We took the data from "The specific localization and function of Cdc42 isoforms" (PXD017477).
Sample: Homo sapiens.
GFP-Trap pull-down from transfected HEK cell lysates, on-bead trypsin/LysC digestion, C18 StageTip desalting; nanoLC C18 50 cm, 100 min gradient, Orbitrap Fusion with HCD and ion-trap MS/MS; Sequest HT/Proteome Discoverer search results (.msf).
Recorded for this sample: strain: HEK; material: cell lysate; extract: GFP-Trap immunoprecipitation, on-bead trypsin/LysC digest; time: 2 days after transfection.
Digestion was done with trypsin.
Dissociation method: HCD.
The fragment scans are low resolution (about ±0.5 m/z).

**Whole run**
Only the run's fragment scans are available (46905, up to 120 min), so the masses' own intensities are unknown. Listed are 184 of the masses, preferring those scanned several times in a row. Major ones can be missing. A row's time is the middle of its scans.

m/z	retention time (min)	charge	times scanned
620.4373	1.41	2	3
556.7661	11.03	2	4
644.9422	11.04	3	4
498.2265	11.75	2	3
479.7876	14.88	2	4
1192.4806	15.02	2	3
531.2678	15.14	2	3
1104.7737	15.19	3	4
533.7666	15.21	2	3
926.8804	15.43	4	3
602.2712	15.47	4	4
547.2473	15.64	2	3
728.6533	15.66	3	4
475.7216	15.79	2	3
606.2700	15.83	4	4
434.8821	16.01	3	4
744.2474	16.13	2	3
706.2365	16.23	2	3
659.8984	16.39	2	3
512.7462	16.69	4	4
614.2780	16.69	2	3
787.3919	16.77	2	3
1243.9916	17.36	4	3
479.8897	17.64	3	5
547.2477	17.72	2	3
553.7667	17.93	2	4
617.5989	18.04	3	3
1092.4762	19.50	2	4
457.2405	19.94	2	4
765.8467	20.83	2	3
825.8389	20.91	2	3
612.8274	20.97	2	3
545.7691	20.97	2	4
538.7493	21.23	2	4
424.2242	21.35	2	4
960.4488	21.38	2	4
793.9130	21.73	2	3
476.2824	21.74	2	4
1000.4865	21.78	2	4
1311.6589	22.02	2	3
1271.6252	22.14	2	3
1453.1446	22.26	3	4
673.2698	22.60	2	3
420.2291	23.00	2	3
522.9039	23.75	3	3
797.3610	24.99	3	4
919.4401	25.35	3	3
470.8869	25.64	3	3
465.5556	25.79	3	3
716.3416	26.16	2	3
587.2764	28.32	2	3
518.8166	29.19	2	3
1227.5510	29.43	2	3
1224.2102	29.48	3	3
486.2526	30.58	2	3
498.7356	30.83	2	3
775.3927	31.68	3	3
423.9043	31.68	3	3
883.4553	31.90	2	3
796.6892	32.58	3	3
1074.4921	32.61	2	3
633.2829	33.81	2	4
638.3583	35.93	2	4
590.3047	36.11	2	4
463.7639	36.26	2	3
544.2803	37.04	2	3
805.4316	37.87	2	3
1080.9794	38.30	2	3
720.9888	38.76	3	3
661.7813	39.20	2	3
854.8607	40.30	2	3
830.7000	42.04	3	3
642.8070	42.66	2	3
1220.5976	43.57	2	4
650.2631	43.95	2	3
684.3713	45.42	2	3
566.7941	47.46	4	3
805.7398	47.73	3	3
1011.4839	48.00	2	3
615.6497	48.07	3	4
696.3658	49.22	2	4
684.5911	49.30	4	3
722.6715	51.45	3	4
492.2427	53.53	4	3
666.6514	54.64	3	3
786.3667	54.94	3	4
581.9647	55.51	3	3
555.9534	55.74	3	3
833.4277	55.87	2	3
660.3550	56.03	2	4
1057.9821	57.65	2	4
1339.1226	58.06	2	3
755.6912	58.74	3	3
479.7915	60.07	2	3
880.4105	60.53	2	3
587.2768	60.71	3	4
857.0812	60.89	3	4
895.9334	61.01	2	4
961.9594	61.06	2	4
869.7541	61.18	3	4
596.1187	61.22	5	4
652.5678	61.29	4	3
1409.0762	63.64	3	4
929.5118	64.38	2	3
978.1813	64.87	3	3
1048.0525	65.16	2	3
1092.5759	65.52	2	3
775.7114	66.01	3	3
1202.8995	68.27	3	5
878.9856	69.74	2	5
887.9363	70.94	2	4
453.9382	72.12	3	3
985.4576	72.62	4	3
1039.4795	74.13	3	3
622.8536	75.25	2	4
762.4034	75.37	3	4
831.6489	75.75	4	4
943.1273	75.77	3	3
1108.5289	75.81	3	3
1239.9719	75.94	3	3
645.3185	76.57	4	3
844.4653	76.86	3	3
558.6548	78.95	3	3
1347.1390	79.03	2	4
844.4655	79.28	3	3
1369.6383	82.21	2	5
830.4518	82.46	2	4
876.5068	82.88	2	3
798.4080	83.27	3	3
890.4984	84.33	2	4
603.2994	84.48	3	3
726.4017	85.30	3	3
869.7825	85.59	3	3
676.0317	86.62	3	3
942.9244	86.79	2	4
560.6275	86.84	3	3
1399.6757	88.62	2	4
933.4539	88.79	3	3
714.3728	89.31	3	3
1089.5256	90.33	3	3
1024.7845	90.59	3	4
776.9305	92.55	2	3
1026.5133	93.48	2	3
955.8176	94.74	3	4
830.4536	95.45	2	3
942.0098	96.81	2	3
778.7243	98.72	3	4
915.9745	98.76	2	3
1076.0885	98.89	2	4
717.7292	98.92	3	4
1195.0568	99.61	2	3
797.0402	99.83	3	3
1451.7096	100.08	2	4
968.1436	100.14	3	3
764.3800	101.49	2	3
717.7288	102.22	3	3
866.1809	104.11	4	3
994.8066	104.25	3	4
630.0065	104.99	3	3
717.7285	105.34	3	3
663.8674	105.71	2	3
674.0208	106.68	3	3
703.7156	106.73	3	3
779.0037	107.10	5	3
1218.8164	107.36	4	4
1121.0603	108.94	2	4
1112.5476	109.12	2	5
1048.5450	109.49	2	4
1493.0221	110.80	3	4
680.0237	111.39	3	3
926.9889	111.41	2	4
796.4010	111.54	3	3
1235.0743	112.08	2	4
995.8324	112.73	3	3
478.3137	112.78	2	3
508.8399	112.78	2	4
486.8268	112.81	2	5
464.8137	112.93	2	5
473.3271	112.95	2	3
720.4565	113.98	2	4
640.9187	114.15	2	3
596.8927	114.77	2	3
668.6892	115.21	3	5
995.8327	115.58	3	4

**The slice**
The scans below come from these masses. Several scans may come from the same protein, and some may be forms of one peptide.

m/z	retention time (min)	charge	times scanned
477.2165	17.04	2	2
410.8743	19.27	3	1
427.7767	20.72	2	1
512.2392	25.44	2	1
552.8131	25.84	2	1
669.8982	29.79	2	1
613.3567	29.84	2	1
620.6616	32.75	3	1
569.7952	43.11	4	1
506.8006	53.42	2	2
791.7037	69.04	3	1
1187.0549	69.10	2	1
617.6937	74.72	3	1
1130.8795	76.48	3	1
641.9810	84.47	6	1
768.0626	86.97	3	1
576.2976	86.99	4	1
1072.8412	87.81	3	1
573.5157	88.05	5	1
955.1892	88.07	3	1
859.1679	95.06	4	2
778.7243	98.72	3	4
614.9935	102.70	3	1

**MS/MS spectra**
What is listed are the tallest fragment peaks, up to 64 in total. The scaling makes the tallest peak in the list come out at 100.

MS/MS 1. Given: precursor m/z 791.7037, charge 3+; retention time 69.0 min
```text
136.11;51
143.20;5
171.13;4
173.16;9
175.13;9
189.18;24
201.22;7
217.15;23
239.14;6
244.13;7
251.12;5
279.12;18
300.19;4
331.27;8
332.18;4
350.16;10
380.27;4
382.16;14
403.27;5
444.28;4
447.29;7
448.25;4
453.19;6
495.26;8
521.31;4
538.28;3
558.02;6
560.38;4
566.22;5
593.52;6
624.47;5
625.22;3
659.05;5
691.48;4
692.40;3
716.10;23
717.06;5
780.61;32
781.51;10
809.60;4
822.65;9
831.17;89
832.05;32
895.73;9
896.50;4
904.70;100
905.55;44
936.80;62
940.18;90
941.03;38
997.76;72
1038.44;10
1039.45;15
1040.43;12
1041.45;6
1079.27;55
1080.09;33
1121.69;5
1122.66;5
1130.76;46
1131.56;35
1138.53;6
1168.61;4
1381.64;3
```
Proposed peptides:
#1 LCYDAFTENMAGENQLLERR, probability 0.90
Source protein: DNA-dependent protein kinase catalytic subunit (PRKDC, P78527)
Fragment matches:
* 904.70 = y15²⁺
* 940.18 = y16²⁺
* 831.17 = y14²⁺
* 997.76 = y17²⁺
* 1079.27 = y18²⁺
* 136.11 = Y immonium
* 1130.76 = y19²⁺
* 780.61 = y13²⁺ or b14²⁺
* 189.18 = a2
* 716.10 = y12²⁺
* 217.15 = b2
* 1039.45 = b9-H2O or y8-H2O
* 175.13 = y1
* 895.73 = y15-H2O²⁺
* 495.26 = b4
* 331.27 = y2
* 558.02 = y9²⁺
* 593.52 = y10²⁺
* 566.22 = b5
* 1121.69 = y19-H2O²⁺
* 380.27 = b3
* 1168.61 = y10-NH3
* 538.28 = a5

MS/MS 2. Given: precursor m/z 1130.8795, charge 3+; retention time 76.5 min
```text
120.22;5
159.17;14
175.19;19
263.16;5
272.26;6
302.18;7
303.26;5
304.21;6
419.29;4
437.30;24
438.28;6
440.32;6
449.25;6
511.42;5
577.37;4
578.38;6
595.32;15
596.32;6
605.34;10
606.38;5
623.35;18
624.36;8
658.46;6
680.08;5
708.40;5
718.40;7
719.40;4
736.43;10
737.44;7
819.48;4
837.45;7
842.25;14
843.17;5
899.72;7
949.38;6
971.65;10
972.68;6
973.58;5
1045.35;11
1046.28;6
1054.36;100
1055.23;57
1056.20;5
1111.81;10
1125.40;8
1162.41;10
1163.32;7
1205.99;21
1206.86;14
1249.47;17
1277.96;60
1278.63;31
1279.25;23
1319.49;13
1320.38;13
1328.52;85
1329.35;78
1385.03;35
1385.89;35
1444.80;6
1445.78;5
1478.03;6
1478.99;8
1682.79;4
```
Proposed peptides:
#1 SSFDWLTGSSTDPLVDHTSPSSDSLLFAHKR, probability 0.99
Source protein: DNA-dependent protein kinase catalytic subunit (PRKDC, P78527)
Fragment matches:
* 1054.36 = y19²⁺
* 1328.52 = y25²⁺
* 1277.96 = y24²⁺
* 1385.03 = y26²⁺
* 437.30 = b4
* 1205.99 = y22²⁺
* 175.19 = y1 or b2
* 623.35 = b5
* 1249.47 = y23²⁺
* 595.32 = a5
* 159.17 = W immonium
* 842.25 = y15²⁺
* 1319.49 = y25-H2O²⁺
* 1045.35 = y19-H2O²⁺
* 736.43 = b6
* 1162.41 = y21²⁺
* 1111.81 = y20²⁺
* 605.34 = b5-H2O
* 971.65 = y8
* 624.36 = b5 M+1
* 837.45 = b7
* 899.72 = y16²⁺
* 718.40 = b6-H2O
* 304.21 = b3-H2O
* 972.68 = y8 M+1
* 658.46 = y5
* 440.32 = y3
* 438.28 = b4 M+1
* 1478.03 = y27²⁺
* 1444.80 = y13
* 120.22 = F immonium
* 1445.78 = y13 M+1
* 606.38 = b5-H2O M+1
* 708.40 = a6
* 511.42 = y4
* 819.48 = b7-H2O

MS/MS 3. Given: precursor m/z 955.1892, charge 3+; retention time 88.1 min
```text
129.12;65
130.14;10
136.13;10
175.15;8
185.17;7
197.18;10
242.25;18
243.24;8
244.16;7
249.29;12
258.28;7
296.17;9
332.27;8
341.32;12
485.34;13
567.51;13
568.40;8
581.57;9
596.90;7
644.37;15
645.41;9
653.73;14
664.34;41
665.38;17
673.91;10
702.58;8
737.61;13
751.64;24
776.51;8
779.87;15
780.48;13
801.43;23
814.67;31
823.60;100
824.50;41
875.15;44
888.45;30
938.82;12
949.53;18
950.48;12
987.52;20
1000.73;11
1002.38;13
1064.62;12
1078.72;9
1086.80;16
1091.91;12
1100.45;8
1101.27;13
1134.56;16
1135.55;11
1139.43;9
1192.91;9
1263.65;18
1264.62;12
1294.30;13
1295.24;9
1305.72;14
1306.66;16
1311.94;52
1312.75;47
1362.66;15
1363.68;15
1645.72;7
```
Proposed peptides:
#1 LKPVELRELLNPVVEFVSHPSTTCR, probability 0.90
Source protein: DNA-dependent protein kinase catalytic subunit (PRKDC, P78527)
Fragment matches:
* 1311.94 = y23²⁺
* 875.15 = y23³⁺
* 664.34 = y6
* 888.45 = y8
* 751.64 = b13²⁺
* 801.43 = y7
* 987.52 = y9
* 1263.65 = y11
* 242.25 = b2
* 949.53 = parent-H2O³⁺
* 665.38 = y6 M+1
* 1134.56 = y10
* 779.87 = y14²⁺
* 1362.66 = y12
* 1363.68 = y12 M+1
* 653.73 = b11²⁺ or b17-H2O³⁺
* 1305.72 = b11
* 1264.62 = y11 M+1
* 1091.91 = b19-H2O²⁺
* 1135.55 = y10 M+1
* 1078.72 = b9
* 1192.91 = b21²⁺
* 175.15 = y1
* 1100.45 = b19²⁺

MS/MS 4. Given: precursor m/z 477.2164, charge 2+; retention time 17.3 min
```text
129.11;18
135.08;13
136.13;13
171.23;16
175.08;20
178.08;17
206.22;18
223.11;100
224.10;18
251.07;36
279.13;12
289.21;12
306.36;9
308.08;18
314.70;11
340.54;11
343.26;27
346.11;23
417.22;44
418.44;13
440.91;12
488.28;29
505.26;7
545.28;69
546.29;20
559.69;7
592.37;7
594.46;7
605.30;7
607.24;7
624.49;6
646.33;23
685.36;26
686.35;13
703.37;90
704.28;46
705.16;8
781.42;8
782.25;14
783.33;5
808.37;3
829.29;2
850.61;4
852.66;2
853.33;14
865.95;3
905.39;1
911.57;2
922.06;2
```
Proposed peptides:
#1 CFGTGAAGNR, probability 0.90
Source protein: DNA-dependent protein kinase catalytic subunit (PRKDC, P78527)
Fragment matches:
* 223.11 = a2
* 703.37 = y8
* 545.28 = y6
* 704.28 = y8 M+1
* 417.22 = y4
* 251.07 = b2
* 488.28 = y5
* 343.26 = y8-H2O²⁺
* 685.36 = y8-H2O
* 346.11 = y3
* 646.33 = y7
* 175.08 = y1
* 546.29 = y6 M+1
* 308.08 = b3
* 289.21 = y2
* 314.70 = y7-H2O²⁺

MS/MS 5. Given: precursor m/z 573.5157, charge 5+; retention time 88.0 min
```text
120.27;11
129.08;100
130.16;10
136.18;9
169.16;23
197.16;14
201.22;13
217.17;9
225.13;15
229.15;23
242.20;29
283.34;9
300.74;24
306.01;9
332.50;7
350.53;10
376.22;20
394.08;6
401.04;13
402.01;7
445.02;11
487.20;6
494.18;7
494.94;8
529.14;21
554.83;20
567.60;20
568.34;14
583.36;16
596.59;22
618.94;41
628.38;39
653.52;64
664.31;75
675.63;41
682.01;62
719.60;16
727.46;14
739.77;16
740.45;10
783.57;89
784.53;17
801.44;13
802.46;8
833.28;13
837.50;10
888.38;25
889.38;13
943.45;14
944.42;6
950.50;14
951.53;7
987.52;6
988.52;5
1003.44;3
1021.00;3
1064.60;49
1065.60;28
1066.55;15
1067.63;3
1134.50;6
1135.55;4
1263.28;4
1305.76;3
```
Same neutral mass as scan 3, at another charge and at about the same time. Recurring here: scan 3's b2, b11, y6, y7, y8, y9 and y10.
Proposed peptides:
#1 LKPVELRELLNPVVEFVSHPSTTCR, probability 0.90
Source protein: DNA-dependent protein kinase catalytic subunit (PRKDC, P78527)
Fragment matches:
* 664.31 = y6
* 653.52 = b11²⁺
* 682.01 = y12²⁺
* 242.20 = b2
* 888.38 = y8
* 596.59 = b10²⁺
* 225.13 = b2-NH3
* 889.38 = y8 M+1
* 801.44 = y7
* 802.46 = y7 M+1
* 494.18 = y9²⁺
* 987.52 = y9
* 1134.50 = y10
* 1263.28 = y22²⁺
* 1135.55 = y10 M+1
* 1305.76 = b11

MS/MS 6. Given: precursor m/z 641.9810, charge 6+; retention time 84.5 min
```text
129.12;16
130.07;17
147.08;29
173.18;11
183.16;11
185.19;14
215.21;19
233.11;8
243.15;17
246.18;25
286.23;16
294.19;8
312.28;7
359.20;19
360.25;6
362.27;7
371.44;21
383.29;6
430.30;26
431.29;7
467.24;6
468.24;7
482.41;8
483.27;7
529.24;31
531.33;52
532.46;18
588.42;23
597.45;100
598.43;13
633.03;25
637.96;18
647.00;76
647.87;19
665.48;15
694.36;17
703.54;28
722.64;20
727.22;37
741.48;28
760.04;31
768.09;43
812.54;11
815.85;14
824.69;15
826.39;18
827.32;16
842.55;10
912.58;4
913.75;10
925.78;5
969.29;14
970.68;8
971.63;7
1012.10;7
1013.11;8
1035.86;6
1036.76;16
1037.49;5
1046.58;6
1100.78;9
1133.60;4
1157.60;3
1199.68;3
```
Proposed peptides:
#1 EQRDPTVHDDVLELEMDELNRHECMAPLTALVK, probability 0.90
Source protein: DNA-dependent protein kinase catalytic subunit (PRKDC, P78527)
Fragment matches:
* 597.45 = b10²⁺
* 647.00 = b11²⁺
* 531.33 = y5
* 768.09 = b13²⁺
* 727.22 = b6
* 529.24 = b4
* 147.08 = y1
* 703.54 = b12²⁺
* 741.48 = y7
* 430.30 = y4
* 246.18 = y2
* 588.42 = y11²⁺ or b10-H2O²⁺
* 371.44 = y7²⁺
* 359.20 = y3
* 826.39 = b7
* 532.46 = y5 M+1
* 130.07 = y1-NH3
* 129.12 = y1-H2O
* 824.69 = b14²⁺
* 812.54 = y8
* 1100.78 = y19²⁺
* 970.68 = y17²⁺
* 482.41 = b8²⁺
* 431.29 = y4 M+1
* 1012.10 = b17²⁺
* 360.25 = y3 M+1
* 1046.58 = y10

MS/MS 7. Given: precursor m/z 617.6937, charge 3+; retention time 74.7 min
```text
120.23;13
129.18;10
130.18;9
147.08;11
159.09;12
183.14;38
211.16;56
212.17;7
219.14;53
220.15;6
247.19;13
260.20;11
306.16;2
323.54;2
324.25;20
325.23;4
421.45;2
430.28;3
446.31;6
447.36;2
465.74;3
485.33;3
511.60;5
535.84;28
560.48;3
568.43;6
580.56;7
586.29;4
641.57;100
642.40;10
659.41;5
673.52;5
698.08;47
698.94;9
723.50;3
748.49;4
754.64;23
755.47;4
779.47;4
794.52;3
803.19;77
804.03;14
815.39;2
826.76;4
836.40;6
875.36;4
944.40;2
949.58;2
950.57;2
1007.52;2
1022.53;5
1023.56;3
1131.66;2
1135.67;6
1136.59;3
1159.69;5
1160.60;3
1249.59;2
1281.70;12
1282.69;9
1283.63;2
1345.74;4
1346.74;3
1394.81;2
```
Proposed peptides:
#1 FVPLLPGNRSPNLWLK, probability 0.99
Source protein: DNA-dependent protein kinase catalytic subunit (PRKDC, P78527)
Fragment matches:
* 641.57 = y11²⁺
* 803.19 = y14²⁺
* 219.14 = a2
* 698.08 = y12²⁺
* 535.84 = y14³⁺
* 754.64 = y13²⁺
* 120.23 = F immonium
* 247.19 = b2
* 159.09 = W immonium
* 1281.70 = y11
* 260.20 = y2
* 147.08 = y1
* 129.18 = y1-H2O
* 1282.69 = y11 M+1
* 446.31 = y3
* 673.52 = y5
* 465.74 = y12³⁺
* 1394.81 = y12

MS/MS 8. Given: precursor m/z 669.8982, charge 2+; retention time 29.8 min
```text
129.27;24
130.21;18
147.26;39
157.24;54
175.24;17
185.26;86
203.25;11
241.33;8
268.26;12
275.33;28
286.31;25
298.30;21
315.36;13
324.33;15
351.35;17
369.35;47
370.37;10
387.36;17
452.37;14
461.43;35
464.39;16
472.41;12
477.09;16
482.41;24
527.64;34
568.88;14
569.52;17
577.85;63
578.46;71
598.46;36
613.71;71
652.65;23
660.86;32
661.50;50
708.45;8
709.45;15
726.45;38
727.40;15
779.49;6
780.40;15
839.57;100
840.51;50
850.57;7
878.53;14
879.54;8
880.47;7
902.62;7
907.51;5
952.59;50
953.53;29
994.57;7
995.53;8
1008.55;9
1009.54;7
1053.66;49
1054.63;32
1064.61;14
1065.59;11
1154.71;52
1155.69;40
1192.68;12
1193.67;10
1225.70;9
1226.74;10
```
Proposed peptides:
#1 LATTILQHWKK, probability 0.99
Source protein: DNA-dependent protein kinase catalytic subunit (PRKDC, P78527)
Fragment matches:
* 839.57 = y6
* 185.26 = b2
* 613.71 = y10²⁺
* 577.85 = y9²⁺
* 157.24 = a2
* 1154.71 = y9
* 952.59 = y7
* 840.51 = y6 M+1
* 1053.66 = y8
* 369.35 = b4-H2O
* 1155.69 = y9 M+1
* 147.26 = y1
* 726.45 = y5
* 598.46 = y4
* 461.43 = y3
* 527.64 = y8²⁺
* 660.86 = parent-H2O²⁺
* 1054.63 = y8 M+1
* 953.53 = y7 M+1
* 275.33 = y2
* 286.31 = b3
* 129.27 = y1-H2O
* 482.41 = b5-H2O
* 387.36 = b4
* 477.09 = y7²⁺
* 709.45 = y5-NH3
* 727.40 = y5 M+1
* 1064.61 = b9
* 878.53 = b8
* 1192.68 = b10
* 472.41 = a5
* 268.26 = b3-H2O
* 1065.59 = b9 M+1
* 1193.67 = b10 M+1
* 370.37 = b4-H2O M+1
* 1225.70 = y10
* 879.54 = b8 M+1
* 708.45 = y5-H2O
* 850.57 = a8

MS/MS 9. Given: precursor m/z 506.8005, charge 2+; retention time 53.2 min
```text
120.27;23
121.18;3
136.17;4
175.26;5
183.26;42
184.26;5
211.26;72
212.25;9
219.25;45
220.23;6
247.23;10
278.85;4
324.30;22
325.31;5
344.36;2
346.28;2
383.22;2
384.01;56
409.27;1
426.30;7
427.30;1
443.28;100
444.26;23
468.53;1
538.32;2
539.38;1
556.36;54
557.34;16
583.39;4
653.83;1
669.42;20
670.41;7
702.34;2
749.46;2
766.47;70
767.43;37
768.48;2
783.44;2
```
Against scan 7, this peptide measures about 838.47 Da lighter. Shared peaks include scan 7's b2. Moved by the same mass, divided by the ion's charge: scan 7's y11 to 443.28 (y4 here), y12 to 556.36 (y5 here), y12²⁺ to 278.85 (y5²⁺ here), y14²⁺ to 384.01 (y7²⁺ here).
Proposed peptides:
#1 FVPLLPGNR, probability 0.99
Source protein: DNA-dependent protein kinase catalytic subunit (PRKDC, P78527)
Fragment matches:
* 443.28 = y4
* 766.47 = y7
* 384.01 = y7²⁺
* 556.36 = y5
* 219.25 = a2
* 767.43 = y7 M+1
* 444.26 = y4 M+1
* 669.42 = y6
* 557.34 = y5 M+1
* 247.23 = b2
* 670.41 = y6 M+1
* 426.30 = y4-NH3
* 175.26 = y1
* 278.85 = y5²⁺
* 346.28 = y3
* 427.30 = y4-NH3 M+1

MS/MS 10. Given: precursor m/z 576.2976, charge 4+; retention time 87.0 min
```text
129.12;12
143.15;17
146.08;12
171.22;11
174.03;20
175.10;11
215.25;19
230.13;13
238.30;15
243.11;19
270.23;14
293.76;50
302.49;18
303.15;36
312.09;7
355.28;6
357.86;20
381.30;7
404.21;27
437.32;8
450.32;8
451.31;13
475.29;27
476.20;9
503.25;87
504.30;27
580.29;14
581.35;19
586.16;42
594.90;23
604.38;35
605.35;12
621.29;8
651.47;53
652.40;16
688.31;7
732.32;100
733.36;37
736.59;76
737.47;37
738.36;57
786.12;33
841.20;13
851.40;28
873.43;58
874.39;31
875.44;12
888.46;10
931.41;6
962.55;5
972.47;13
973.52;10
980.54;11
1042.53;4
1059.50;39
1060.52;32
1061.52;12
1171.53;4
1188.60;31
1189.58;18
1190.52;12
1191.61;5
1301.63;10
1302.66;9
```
Proposed peptides:
#1 RGSCVTQVGLLESVYEMFRK, probability 0.90
Source protein: DNA-dependent protein kinase catalytic subunit (PRKDC, P78527)
Fragment matches:
* 732.32 = b7
* 503.25 = b5
* 736.59 = y12²⁺
* 873.43 = y6
* 651.47 = y10²⁺
* 1059.50 = y8
* 733.36 = b7 M+1
* 303.15 = y2
* 604.38 = b6
* 786.12 = y13²⁺
* 1060.52 = y8 M+1
* 874.39 = y6 M+1
* 1188.60 = y9
* 404.21 = b4
* 504.30 = b5 M+1
* 475.29 = a5
* 594.90 = y9²⁺ or y15-H2O³⁺
* 581.35 = y4
* 1189.58 = y9 M+1
* 972.47 = y7
* 841.20 = y14-H2O²⁺
* 129.12 = a1 or y1-H2O
* 605.35 = b6 M+1
* 1301.63 = y10
* 888.46 = b9
* 1302.66 = y10 M+1
* 437.32 = y6²⁺
* 450.32 = y3
* 1171.53 = y9-NH3
* 1042.53 = y8-NH3

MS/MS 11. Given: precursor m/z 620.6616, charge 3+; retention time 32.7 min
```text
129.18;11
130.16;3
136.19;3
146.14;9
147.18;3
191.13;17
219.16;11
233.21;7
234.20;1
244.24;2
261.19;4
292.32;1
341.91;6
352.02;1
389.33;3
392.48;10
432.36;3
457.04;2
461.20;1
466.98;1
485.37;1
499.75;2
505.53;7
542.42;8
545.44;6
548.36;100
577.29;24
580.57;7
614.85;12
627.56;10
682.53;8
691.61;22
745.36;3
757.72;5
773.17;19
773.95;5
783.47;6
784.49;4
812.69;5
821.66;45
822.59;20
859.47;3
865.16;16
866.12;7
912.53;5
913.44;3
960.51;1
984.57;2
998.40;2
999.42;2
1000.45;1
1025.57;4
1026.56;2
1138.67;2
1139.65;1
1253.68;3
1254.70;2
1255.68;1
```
Proposed peptides:
#1 MSPYKDILETHLREK, probability 0.99
Source protein: DNA-dependent protein kinase catalytic subunit (PRKDC, P78527)
Fragment matches:
* 548.36 = y13³⁺
* 821.66 = y13²⁺
* 577.29 = y14³⁺
* 691.61 = y11²⁺
* 773.17 = y12²⁺
* 191.13 = a2
* 865.16 = y14²⁺
* 614.85 = parent-H2O³⁺
* 129.18 = y1-H2O
* 219.16 = b2
* 392.48 = y6²⁺
* 627.56 = y10²⁺
* 783.47 = y6
* 545.44 = y4
* 912.53 = y7
* 812.69 = y13-H2O²⁺
* 1025.57 = y8
* 1253.68 = y10
* 432.36 = y3
* 913.44 = y7 M+1
* 136.19 = Y immonium
* 1254.70 = y10 M+1
* 1026.56 = y8 M+1
* 1138.67 = y9
* 457.04 = y7²⁺
* 1139.65 = y9 M+1

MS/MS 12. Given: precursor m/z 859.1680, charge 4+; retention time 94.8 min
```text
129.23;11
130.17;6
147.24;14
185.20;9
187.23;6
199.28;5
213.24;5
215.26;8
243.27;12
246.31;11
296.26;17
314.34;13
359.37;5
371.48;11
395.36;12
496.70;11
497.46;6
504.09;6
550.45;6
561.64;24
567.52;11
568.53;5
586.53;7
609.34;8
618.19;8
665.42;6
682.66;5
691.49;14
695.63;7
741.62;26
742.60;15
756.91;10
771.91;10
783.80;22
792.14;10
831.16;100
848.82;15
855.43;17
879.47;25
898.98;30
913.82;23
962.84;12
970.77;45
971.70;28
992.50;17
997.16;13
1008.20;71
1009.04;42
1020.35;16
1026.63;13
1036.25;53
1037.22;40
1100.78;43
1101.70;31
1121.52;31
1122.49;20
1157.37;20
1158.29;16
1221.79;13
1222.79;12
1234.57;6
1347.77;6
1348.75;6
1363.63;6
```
Relative to scan 6, the neutral mass is about 413.20 Da lighter. Recurring here: scan 6's y1, y2, y3, y7, y7²⁺, y17²⁺ and y19²⁺. Moved by the same mass, divided by the ion's charge: scan 6's b6 to 314.34 (b3 here), b12²⁺ to 496.70 (b9²⁺ here), b13²⁺ to 561.64 (b10²⁺ here), b14²⁺ to 618.19 (b11²⁺ here).
Proposed peptides:
#1 DPTVHDDVLELEMDELNRHECMAPLTALVK, probability 0.90
Source protein: DNA-dependent protein kinase catalytic subunit (PRKDC, P78527)
Fragment matches:
* 831.16 = b21³⁺
* 1008.20 = y26³⁺
* 1036.25 = y18²⁺
* 970.77 = y17²⁺
* 1100.78 = y19²⁺
* 1121.52 = b10
* 741.62 = y7
* 879.47 = b8
* 561.64 = b10²⁺
* 1122.49 = b10 M+1
* 1157.37 = y20²⁺
* 296.26 = b3-H2O
* 992.50 = b9
* 742.60 = y7 M+1
* 848.82 = y15²⁺
* 147.24 = y1
* 314.34 = b3
* 1221.79 = y21²⁺
* 395.36 = b4-H2O
* 496.70 = b9²⁺
* 246.31 = y2
* 129.23 = y1-H2O
* 371.48 = y7²⁺
* 771.91 = y20³⁺
* 792.14 = y14²⁺
* 185.20 = a2
* 618.19 = b11²⁺
* 609.34 = y16³⁺
* 1363.63 = b12
* 665.42 = b6
* 1234.57 = b11
* 550.45 = b5
* 682.66 = b12²⁺
* 213.24 = b2
* 359.37 = y3

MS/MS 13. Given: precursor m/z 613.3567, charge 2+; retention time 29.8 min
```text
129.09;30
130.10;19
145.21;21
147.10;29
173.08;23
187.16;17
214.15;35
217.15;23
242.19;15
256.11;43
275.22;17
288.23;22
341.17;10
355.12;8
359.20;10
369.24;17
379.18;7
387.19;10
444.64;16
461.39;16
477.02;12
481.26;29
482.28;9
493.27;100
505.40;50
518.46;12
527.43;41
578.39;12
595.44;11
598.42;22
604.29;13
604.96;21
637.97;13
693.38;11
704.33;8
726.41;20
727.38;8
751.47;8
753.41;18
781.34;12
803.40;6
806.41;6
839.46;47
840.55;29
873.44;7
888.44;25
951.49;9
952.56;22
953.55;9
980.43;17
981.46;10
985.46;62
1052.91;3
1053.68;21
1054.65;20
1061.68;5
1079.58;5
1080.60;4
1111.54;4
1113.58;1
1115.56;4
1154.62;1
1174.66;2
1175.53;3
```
Against scan 8, this peptide measures about 113.08 Da lighter. Recurring here: that scan's y4, y5, y6, y7, y7²⁺, y8, y8²⁺ and y9. Moved by the same mass: that scan's b3 to 173.08 (b2 here), b9 to 951.49 (b8 here), b10 to 1079.58 (b9 here).
Proposed peptides:
#1 ATTILQHWKK, probability 0.99
Source protein: DNA-dependent protein kinase catalytic subunit (PRKDC, P78527)
Fragment matches:
* 839.46 = y6
* 256.11 = b3-H2O
* 527.43 = y8²⁺
* 129.09 = y1-H2O
* 840.55 = y6 M+1
* 147.10 = y1
* 173.08 = b2
* 952.56 = y7
* 598.42 = y4
* 145.21 = a2
* 1053.68 = y8
* 726.41 = y5
* 369.24 = b4-H2O
* 275.22 = y2
* 461.39 = y3
* 604.29 = parent-H2O²⁺
* 518.46 = y8-H2O²⁺
* 477.02 = y7²⁺
* 359.20 = a4
* 387.19 = b4
* 951.49 = b8
* 953.55 = y7 M+1
* 727.38 = y5 M+1
* 1079.58 = b9
* 1061.68 = b9-H2O
* 1154.62 = y9

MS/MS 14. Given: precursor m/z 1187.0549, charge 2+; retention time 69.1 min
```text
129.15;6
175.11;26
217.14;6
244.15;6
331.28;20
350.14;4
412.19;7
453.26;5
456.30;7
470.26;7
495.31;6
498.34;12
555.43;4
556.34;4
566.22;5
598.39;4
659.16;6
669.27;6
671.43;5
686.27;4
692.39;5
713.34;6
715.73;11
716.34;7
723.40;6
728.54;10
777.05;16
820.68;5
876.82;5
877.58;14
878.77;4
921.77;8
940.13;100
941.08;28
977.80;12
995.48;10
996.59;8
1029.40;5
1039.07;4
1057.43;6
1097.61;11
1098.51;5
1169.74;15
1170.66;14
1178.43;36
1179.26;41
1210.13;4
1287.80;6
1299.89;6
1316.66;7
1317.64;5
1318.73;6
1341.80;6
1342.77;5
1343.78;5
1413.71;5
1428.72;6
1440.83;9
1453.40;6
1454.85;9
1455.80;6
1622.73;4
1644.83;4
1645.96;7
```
The same neutral mass as scan 1, at another charge and at about the same time. The peaks in common include scan 1's b2, b4, b5, y1, y2, y12²⁺ and y16²⁺.
Proposed peptides:
#1 LCYDAFTENMAGENQLLERR, probability 0.90
Source protein: DNA-dependent protein kinase catalytic subunit (PRKDC, P78527)
Fragment matches:
* 940.13 = y16²⁺
* 1178.43 = parent-H2O²⁺
* 175.11 = y1
* 331.28 = y2
* 1097.61 = y9-NH3
* 715.73 = y12²⁺
* 217.14 = b2
* 669.27 = y5-NH3
* 495.31 = b4
* 713.34 = b6
* 1428.72 = b13-NH3
* 1098.51 = y9-NH3 M+1
* 1413.71 = y12-NH3
* 1029.40 = a9
* 566.22 = b5
* 686.27 = y5
* 556.34 = y4-NH3
* 555.43 = y4-H2O

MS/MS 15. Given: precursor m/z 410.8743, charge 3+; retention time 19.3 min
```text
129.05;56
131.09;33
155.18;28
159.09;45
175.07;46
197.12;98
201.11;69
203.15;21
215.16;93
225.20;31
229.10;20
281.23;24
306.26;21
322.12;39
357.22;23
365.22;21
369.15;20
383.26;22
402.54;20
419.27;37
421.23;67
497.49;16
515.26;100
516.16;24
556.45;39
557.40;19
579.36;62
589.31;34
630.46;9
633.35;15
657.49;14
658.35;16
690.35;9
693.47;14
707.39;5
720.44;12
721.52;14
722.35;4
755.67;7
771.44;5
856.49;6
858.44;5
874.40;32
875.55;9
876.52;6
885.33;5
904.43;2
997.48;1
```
Proposed peptides:
#1 KDLCNTHLMR, probability 0.90
Source protein: DNA-dependent protein kinase catalytic subunit (PRKDC, P78527)
Fragment matches:
* 175.07 = y1
* 556.45 = y4
* 419.27 = y3
* 874.40 = y7
* 357.22 = b3
* 306.26 = y2
* 557.40 = y4 M+1
* 658.35 = b6-NH3
* 657.49 = y5
* 875.55 = y7 M+1
* 856.49 = y7-H2O
* 771.44 = y6

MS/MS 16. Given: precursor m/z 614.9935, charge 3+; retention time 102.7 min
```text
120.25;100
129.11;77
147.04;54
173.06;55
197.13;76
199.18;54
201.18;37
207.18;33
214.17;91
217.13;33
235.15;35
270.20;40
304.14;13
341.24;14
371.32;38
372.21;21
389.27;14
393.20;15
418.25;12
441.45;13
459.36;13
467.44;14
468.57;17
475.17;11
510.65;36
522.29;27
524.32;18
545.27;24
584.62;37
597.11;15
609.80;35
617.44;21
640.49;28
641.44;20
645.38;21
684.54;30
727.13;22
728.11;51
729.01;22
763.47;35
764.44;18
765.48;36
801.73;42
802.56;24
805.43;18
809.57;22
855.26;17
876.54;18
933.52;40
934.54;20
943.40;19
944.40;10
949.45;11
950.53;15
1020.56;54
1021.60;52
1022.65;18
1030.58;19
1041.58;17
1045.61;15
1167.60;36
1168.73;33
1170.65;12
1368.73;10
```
Proposed peptides:
#1 QLFSSLFSGILKEMDK, probability 0.99
Source protein: DNA-dependent protein kinase catalytic subunit (PRKDC, P78527)
Fragment matches:
* 120.25 = F immonium
* 214.17 = a2
* 129.11 = y1-H2O
* 197.13 = y3²⁺
* 147.04 = y1
* 1020.56 = y9
* 728.11 = y13²⁺
* 801.73 = y14²⁺
* 933.52 = y8
* 584.62 = y10²⁺
* 510.65 = y9²⁺
* 1167.60 = y10
* 763.47 = y6
* 1168.73 = y10 M+1
* 684.54 = y12²⁺
* 522.29 = y4
* 545.27 = b5-H2O
* 934.54 = y8 M+1
* 876.54 = y7
* 764.44 = y6 M+1
* 805.43 = b7-H2O
* 393.20 = y3
* 467.44 = y8²⁺
* 389.27 = b3
* 341.24 = y9³⁺
* 949.45 = b9-H2O
* 475.17 = b9-H2O²⁺

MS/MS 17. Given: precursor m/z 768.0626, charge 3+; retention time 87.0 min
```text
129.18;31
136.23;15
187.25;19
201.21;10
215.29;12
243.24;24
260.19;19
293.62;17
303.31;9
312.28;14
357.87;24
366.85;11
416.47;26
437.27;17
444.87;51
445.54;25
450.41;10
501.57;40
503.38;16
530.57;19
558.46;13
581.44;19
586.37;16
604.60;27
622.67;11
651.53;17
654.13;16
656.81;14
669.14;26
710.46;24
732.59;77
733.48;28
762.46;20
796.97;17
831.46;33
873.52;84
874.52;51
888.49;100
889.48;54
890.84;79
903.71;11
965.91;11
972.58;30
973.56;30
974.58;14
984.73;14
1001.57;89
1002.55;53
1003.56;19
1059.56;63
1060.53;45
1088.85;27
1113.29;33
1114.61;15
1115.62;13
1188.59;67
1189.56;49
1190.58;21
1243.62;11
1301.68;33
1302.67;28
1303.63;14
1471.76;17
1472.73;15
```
Same neutral mass as scan 10, in a different charge state and at about the same time. The peaks in common include that scan's y4, y6, y6²⁺, y7, y8, y9, y10 and y10²⁺.
Proposed peptides:
#1 RGSCVTQVGLLESVYEMFRK, probability 0.90
Source protein: DNA-dependent protein kinase catalytic subunit (PRKDC, P78527)
Fragment matches:
* 888.49 = b9
* 1001.57 = b10 or y17²⁺
* 873.52 = y6
* 1188.59 = y9
* 1059.56 = y8
* 889.48 = b9 M+1
* 444.87 = b9²⁺
* 874.52 = y6 M+1
* 1189.56 = y9 M+1
* 1060.53 = y8 M+1
* 501.57 = b10²⁺
* 831.46 = b8
* 1301.68 = y10
* 129.18 = a1 or y1-H2O
* 972.58 = y7
* 1302.67 = y10 M+1
* 416.47 = b8²⁺
* 710.46 = y5
* 762.46 = parent-H2O³⁺
* 530.57 = y8²⁺
* 581.44 = y4
* 437.27 = y6²⁺
* 651.53 = y10²⁺
* 1471.76 = y12
* 796.97 = b15²⁺
* 503.38 = b5
* 586.37 = b6-H2O
* 1114.61 = b11
* 1472.73 = y12 M+1
* 136.23 = Y immonium
* 1115.62 = b11 M+1
* 622.67 = b12²⁺
* 366.85 = b7²⁺
* 1243.62 = b12
* 450.41 = y3
* 303.31 = y2

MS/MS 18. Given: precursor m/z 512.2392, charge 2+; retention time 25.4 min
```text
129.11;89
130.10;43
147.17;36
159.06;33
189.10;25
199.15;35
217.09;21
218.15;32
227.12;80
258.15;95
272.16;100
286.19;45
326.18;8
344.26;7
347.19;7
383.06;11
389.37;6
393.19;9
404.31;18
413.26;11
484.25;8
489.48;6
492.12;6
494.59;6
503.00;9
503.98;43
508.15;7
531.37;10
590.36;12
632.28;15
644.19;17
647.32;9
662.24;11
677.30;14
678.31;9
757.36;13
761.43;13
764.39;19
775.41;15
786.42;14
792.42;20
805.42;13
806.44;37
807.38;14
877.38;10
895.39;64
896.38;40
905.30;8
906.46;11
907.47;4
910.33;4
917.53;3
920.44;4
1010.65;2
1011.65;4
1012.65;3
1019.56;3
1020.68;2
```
Proposed peptides:
#1 KCDSWWAK, probability 0.90
Source protein: DNA-dependent protein kinase catalytic subunit (PRKDC, P78527)
Fragment matches:
* 129.11 = y1-H2O
* 895.39 = y7
* 896.38 = y7 M+1
* 806.44 = b6
* 147.17 = y1
* 159.06 = W immonium
* 218.15 = y2
* 792.42 = y6
* 404.31 = y3
* 775.41 = y6-NH3
* 677.30 = y5
* 807.38 = b6 M+1
* 590.36 = y4
* 877.38 = b7
* 347.19 = b3

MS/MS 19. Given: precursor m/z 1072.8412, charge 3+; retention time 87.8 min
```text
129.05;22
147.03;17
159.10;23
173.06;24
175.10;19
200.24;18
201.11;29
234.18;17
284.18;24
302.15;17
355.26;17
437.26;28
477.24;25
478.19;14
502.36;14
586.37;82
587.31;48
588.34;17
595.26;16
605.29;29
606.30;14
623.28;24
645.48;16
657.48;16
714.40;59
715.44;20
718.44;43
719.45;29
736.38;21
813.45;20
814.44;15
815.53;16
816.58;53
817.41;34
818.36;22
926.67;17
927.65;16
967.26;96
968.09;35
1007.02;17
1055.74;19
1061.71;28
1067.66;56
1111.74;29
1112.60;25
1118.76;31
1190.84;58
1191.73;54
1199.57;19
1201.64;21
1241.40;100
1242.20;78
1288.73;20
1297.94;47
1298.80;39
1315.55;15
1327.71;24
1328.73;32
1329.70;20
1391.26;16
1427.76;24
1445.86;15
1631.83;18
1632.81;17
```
Proposed peptides: none found

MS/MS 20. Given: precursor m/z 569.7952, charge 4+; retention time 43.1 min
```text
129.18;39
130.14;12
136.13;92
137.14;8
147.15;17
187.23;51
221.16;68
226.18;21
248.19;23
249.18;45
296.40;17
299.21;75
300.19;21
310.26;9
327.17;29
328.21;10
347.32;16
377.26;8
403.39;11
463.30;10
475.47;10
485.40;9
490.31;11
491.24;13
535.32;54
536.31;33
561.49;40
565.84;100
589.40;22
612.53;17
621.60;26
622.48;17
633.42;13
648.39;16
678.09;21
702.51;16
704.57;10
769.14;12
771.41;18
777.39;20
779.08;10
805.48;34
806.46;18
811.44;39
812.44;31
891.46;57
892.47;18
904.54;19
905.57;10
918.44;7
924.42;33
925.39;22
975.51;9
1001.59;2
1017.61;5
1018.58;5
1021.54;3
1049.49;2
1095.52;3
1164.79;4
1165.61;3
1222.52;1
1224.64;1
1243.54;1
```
Proposed peptides:
#1 QHQNTMEDKFIVCLNKVTK, probability 0.90
Source protein: DNA-dependent protein kinase catalytic subunit (PRKDC, P78527)
Fragment matches:
* 249.18 = b2-NH3
* 129.18 = y1-H2O
* 805.48 = y7
* 248.19 = y2
* 589.40 = y5
* 678.09 = b11-H2O²⁺
* 904.54 = y8
* 806.46 = y7 M+1
* 147.15 = y1
* 347.32 = y3
* 702.51 = y6
* 491.24 = b4-NH3 or b12³⁺
* 769.14 = y13²⁺
* 490.31 = b4-H2O
* 403.39 = y7²⁺
* 905.57 = y8 M+1
* 475.47 = y4
* 779.08 = b13-H2O²⁺
* 704.57 = y12²⁺
* 377.26 = b3-NH3
* 1017.61 = y9
* 1164.79 = y10
* 1095.52 = b9-NH3
* 1165.61 = y10 M+1

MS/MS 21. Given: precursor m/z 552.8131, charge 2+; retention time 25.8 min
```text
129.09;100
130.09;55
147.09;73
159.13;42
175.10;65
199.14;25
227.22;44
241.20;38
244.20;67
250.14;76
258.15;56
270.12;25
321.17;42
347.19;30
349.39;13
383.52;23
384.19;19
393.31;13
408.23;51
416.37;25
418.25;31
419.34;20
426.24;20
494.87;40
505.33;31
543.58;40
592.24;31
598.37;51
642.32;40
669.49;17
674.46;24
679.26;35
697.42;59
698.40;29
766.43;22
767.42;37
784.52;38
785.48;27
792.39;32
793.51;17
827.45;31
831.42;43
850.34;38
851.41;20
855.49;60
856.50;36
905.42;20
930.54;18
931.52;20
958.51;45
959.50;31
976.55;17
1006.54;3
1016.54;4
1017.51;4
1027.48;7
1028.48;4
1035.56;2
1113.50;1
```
Proposed peptides:
#1 SRLAAVVSACK, probability 0.90
Source protein: DNA-dependent protein kinase catalytic subunit (PRKDC, P78527)
Fragment matches:
* 129.09 = y1-H2O
* 250.14 = y2
* 147.09 = y1
* 244.20 = b2
* 855.49 = b9
* 697.42 = b7
* 598.37 = b6
* 408.23 = y4
* 958.51 = b10
* 321.17 = y3
* 543.58 = parent-H2O²⁺
* 784.52 = b8
* 856.50 = b9 M+1
* 959.50 = b10 M+1
* 698.40 = b7 M+1
* 766.43 = b8-H2O
* 930.54 = a10
* 669.49 = a7
* 349.39 = b7²⁺

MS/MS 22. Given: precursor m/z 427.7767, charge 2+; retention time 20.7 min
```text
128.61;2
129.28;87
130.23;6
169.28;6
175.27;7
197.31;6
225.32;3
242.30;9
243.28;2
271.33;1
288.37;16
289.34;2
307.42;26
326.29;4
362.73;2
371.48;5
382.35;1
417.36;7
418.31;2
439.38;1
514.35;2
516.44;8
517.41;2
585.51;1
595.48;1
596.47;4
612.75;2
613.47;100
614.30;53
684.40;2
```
Compared with scan 3, the neutral mass is about 2009.01 Da lighter. Shared peaks include that scan's b2 and y1. Moved by the same mass, divided by the ion's charge: scan 3's y23²⁺ to 307.42 (y5²⁺ here).
Proposed peptides:
#1 LKPVELR, probability 0.99
Source protein: DNA-dependent protein kinase catalytic subunit (PRKDC, P78527) (or a close relative)
Fragment matches:
* 613.47 = y5
* 614.30 = y5 M+1
* 307.42 = y5²⁺
* 288.37 = y2
* 242.30 = b2
* 516.44 = y4
* 417.36 = y3
* 175.27 = y1
* 371.48 = y6²⁺
* 596.47 = y5-NH3
* 225.32 = b2-NH3
* 517.41 = y4 M+1
* 418.31 = y3 M+1

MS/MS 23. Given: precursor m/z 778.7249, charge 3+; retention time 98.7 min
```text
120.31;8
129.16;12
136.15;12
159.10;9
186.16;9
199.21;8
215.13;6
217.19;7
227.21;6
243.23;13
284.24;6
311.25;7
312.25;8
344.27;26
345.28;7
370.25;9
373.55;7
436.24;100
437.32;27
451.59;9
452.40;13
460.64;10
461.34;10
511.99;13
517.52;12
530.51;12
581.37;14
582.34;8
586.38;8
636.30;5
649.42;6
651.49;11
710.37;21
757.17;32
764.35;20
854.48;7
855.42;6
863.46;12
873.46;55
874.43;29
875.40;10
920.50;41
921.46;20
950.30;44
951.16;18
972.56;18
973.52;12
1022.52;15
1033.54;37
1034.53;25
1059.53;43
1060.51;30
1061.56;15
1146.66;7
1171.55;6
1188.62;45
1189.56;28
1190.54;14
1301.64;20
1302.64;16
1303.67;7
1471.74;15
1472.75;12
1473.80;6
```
Proposed peptides:
#1 RGSC[+31.9898]VTQVGLLESVYEMFRK, probability 0.40
Source protein: DNA-dependent protein kinase catalytic subunit (PRKDC, P78527), if the peptide is right
Fragment matches:
* 436.24 = b4
* 873.46 = y6
* 1188.62 = y9
* 950.30 = y16²⁺
* 1059.53 = y8
* 920.50 = b9
* 1033.54 = b10
* 1060.51 = y8 M+1
* 874.43 = y6 M+1
* 1189.56 = y9 M+1
* 437.32 = b4 M+1
* 1034.53 = b10 M+1
* 710.37 = y5
* 764.35 = b7
* 1301.64 = y10
* 921.46 = b9 M+1
* 972.56 = y7
* 1302.64 = y10 M+1
* 1471.74 = y12
* 581.37 = y4
* 129.16 = a1 or y1-H2O
* 1472.75 = y12 M+1
* 530.51 = y8²⁺
* 517.52 = b10²⁺
* 973.52 = y7 M+1
* 863.46 = b8
* 136.15 = Y immonium
* 651.49 = y10²⁺
* 460.64 = b9²⁺
* 186.16 = a2
* 1146.66 = b11
* 1171.55 = y9-NH3
* 284.24 = b3-NH3
* 636.30 = b6

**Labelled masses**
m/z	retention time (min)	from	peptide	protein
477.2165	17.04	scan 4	CFGTGAAGNR	PRKDC
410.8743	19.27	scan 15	KDLCNTHLMR	PRKDC
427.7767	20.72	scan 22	LKPVELR	PRKDC (or a close relative)
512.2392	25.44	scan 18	KCDSWWAK	PRKDC
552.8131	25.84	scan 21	SRLAAVVSACK	PRKDC
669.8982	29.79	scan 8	LATTILQHWKK	PRKDC
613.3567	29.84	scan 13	ATTILQHWKK	PRKDC
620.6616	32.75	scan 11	MSPYKDILETHLREK	PRKDC
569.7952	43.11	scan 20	QHQNTMEDKFIVCLNKVTK	PRKDC
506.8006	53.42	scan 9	FVPLLPGNR	PRKDC
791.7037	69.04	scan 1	LCYDAFTENMAGENQLLERR	PRKDC
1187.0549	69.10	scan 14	LCYDAFTENMAGENQLLERR	PRKDC
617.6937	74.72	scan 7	FVPLLPGNRSPNLWLK	PRKDC
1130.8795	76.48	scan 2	SSFDWLTGSSTDPLVDHTSPSSDSLLFAHKR	PRKDC
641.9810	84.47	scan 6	EQRDPTVHDDVLELEMDELNRHECMAPLTALVK	PRKDC
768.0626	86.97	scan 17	RGSCVTQVGLLESVYEMFRK	PRKDC
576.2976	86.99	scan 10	RGSCVTQVGLLESVYEMFRK	PRKDC
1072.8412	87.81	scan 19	no label	-
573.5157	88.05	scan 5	LKPVELRELLNPVVEFVSHPSTTCR	PRKDC
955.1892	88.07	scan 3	LKPVELRELLNPVVEFVSHPSTTCR	PRKDC
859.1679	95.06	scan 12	DPTVHDDVLELEMDELNRHECMAPLTALVK	PRKDC
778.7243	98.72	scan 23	RGSC[+31.9898]VTQVGLLESVYEMFRK (only a guess)	PRKDC, if the peptide is right
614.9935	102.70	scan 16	QLFSSLFSGILKEMDK	PRKDC

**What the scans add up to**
- Scans 1, 2, 3, 4, 5, 6, 7, 8, 9, 10, 11, 12, 13, 14, 15, 16, 17, 18, 20, 21 and 22: 18 peptides of DNA-dependent protein kinase catalytic subunit (PRKDC, P78527). These scans cover residues 1194-1209, 1312-1321, 1361-1370, 1408-1422, 1446-1456, 1618-1635, 1788-1807, 1918-1937, 2070-2102, 2351-2369, 2446-2470, 2654-2684 and 2807-2822 of its 4128 residues. 1 of the peptides could also come from a close relative. Scan 23 may belong here too.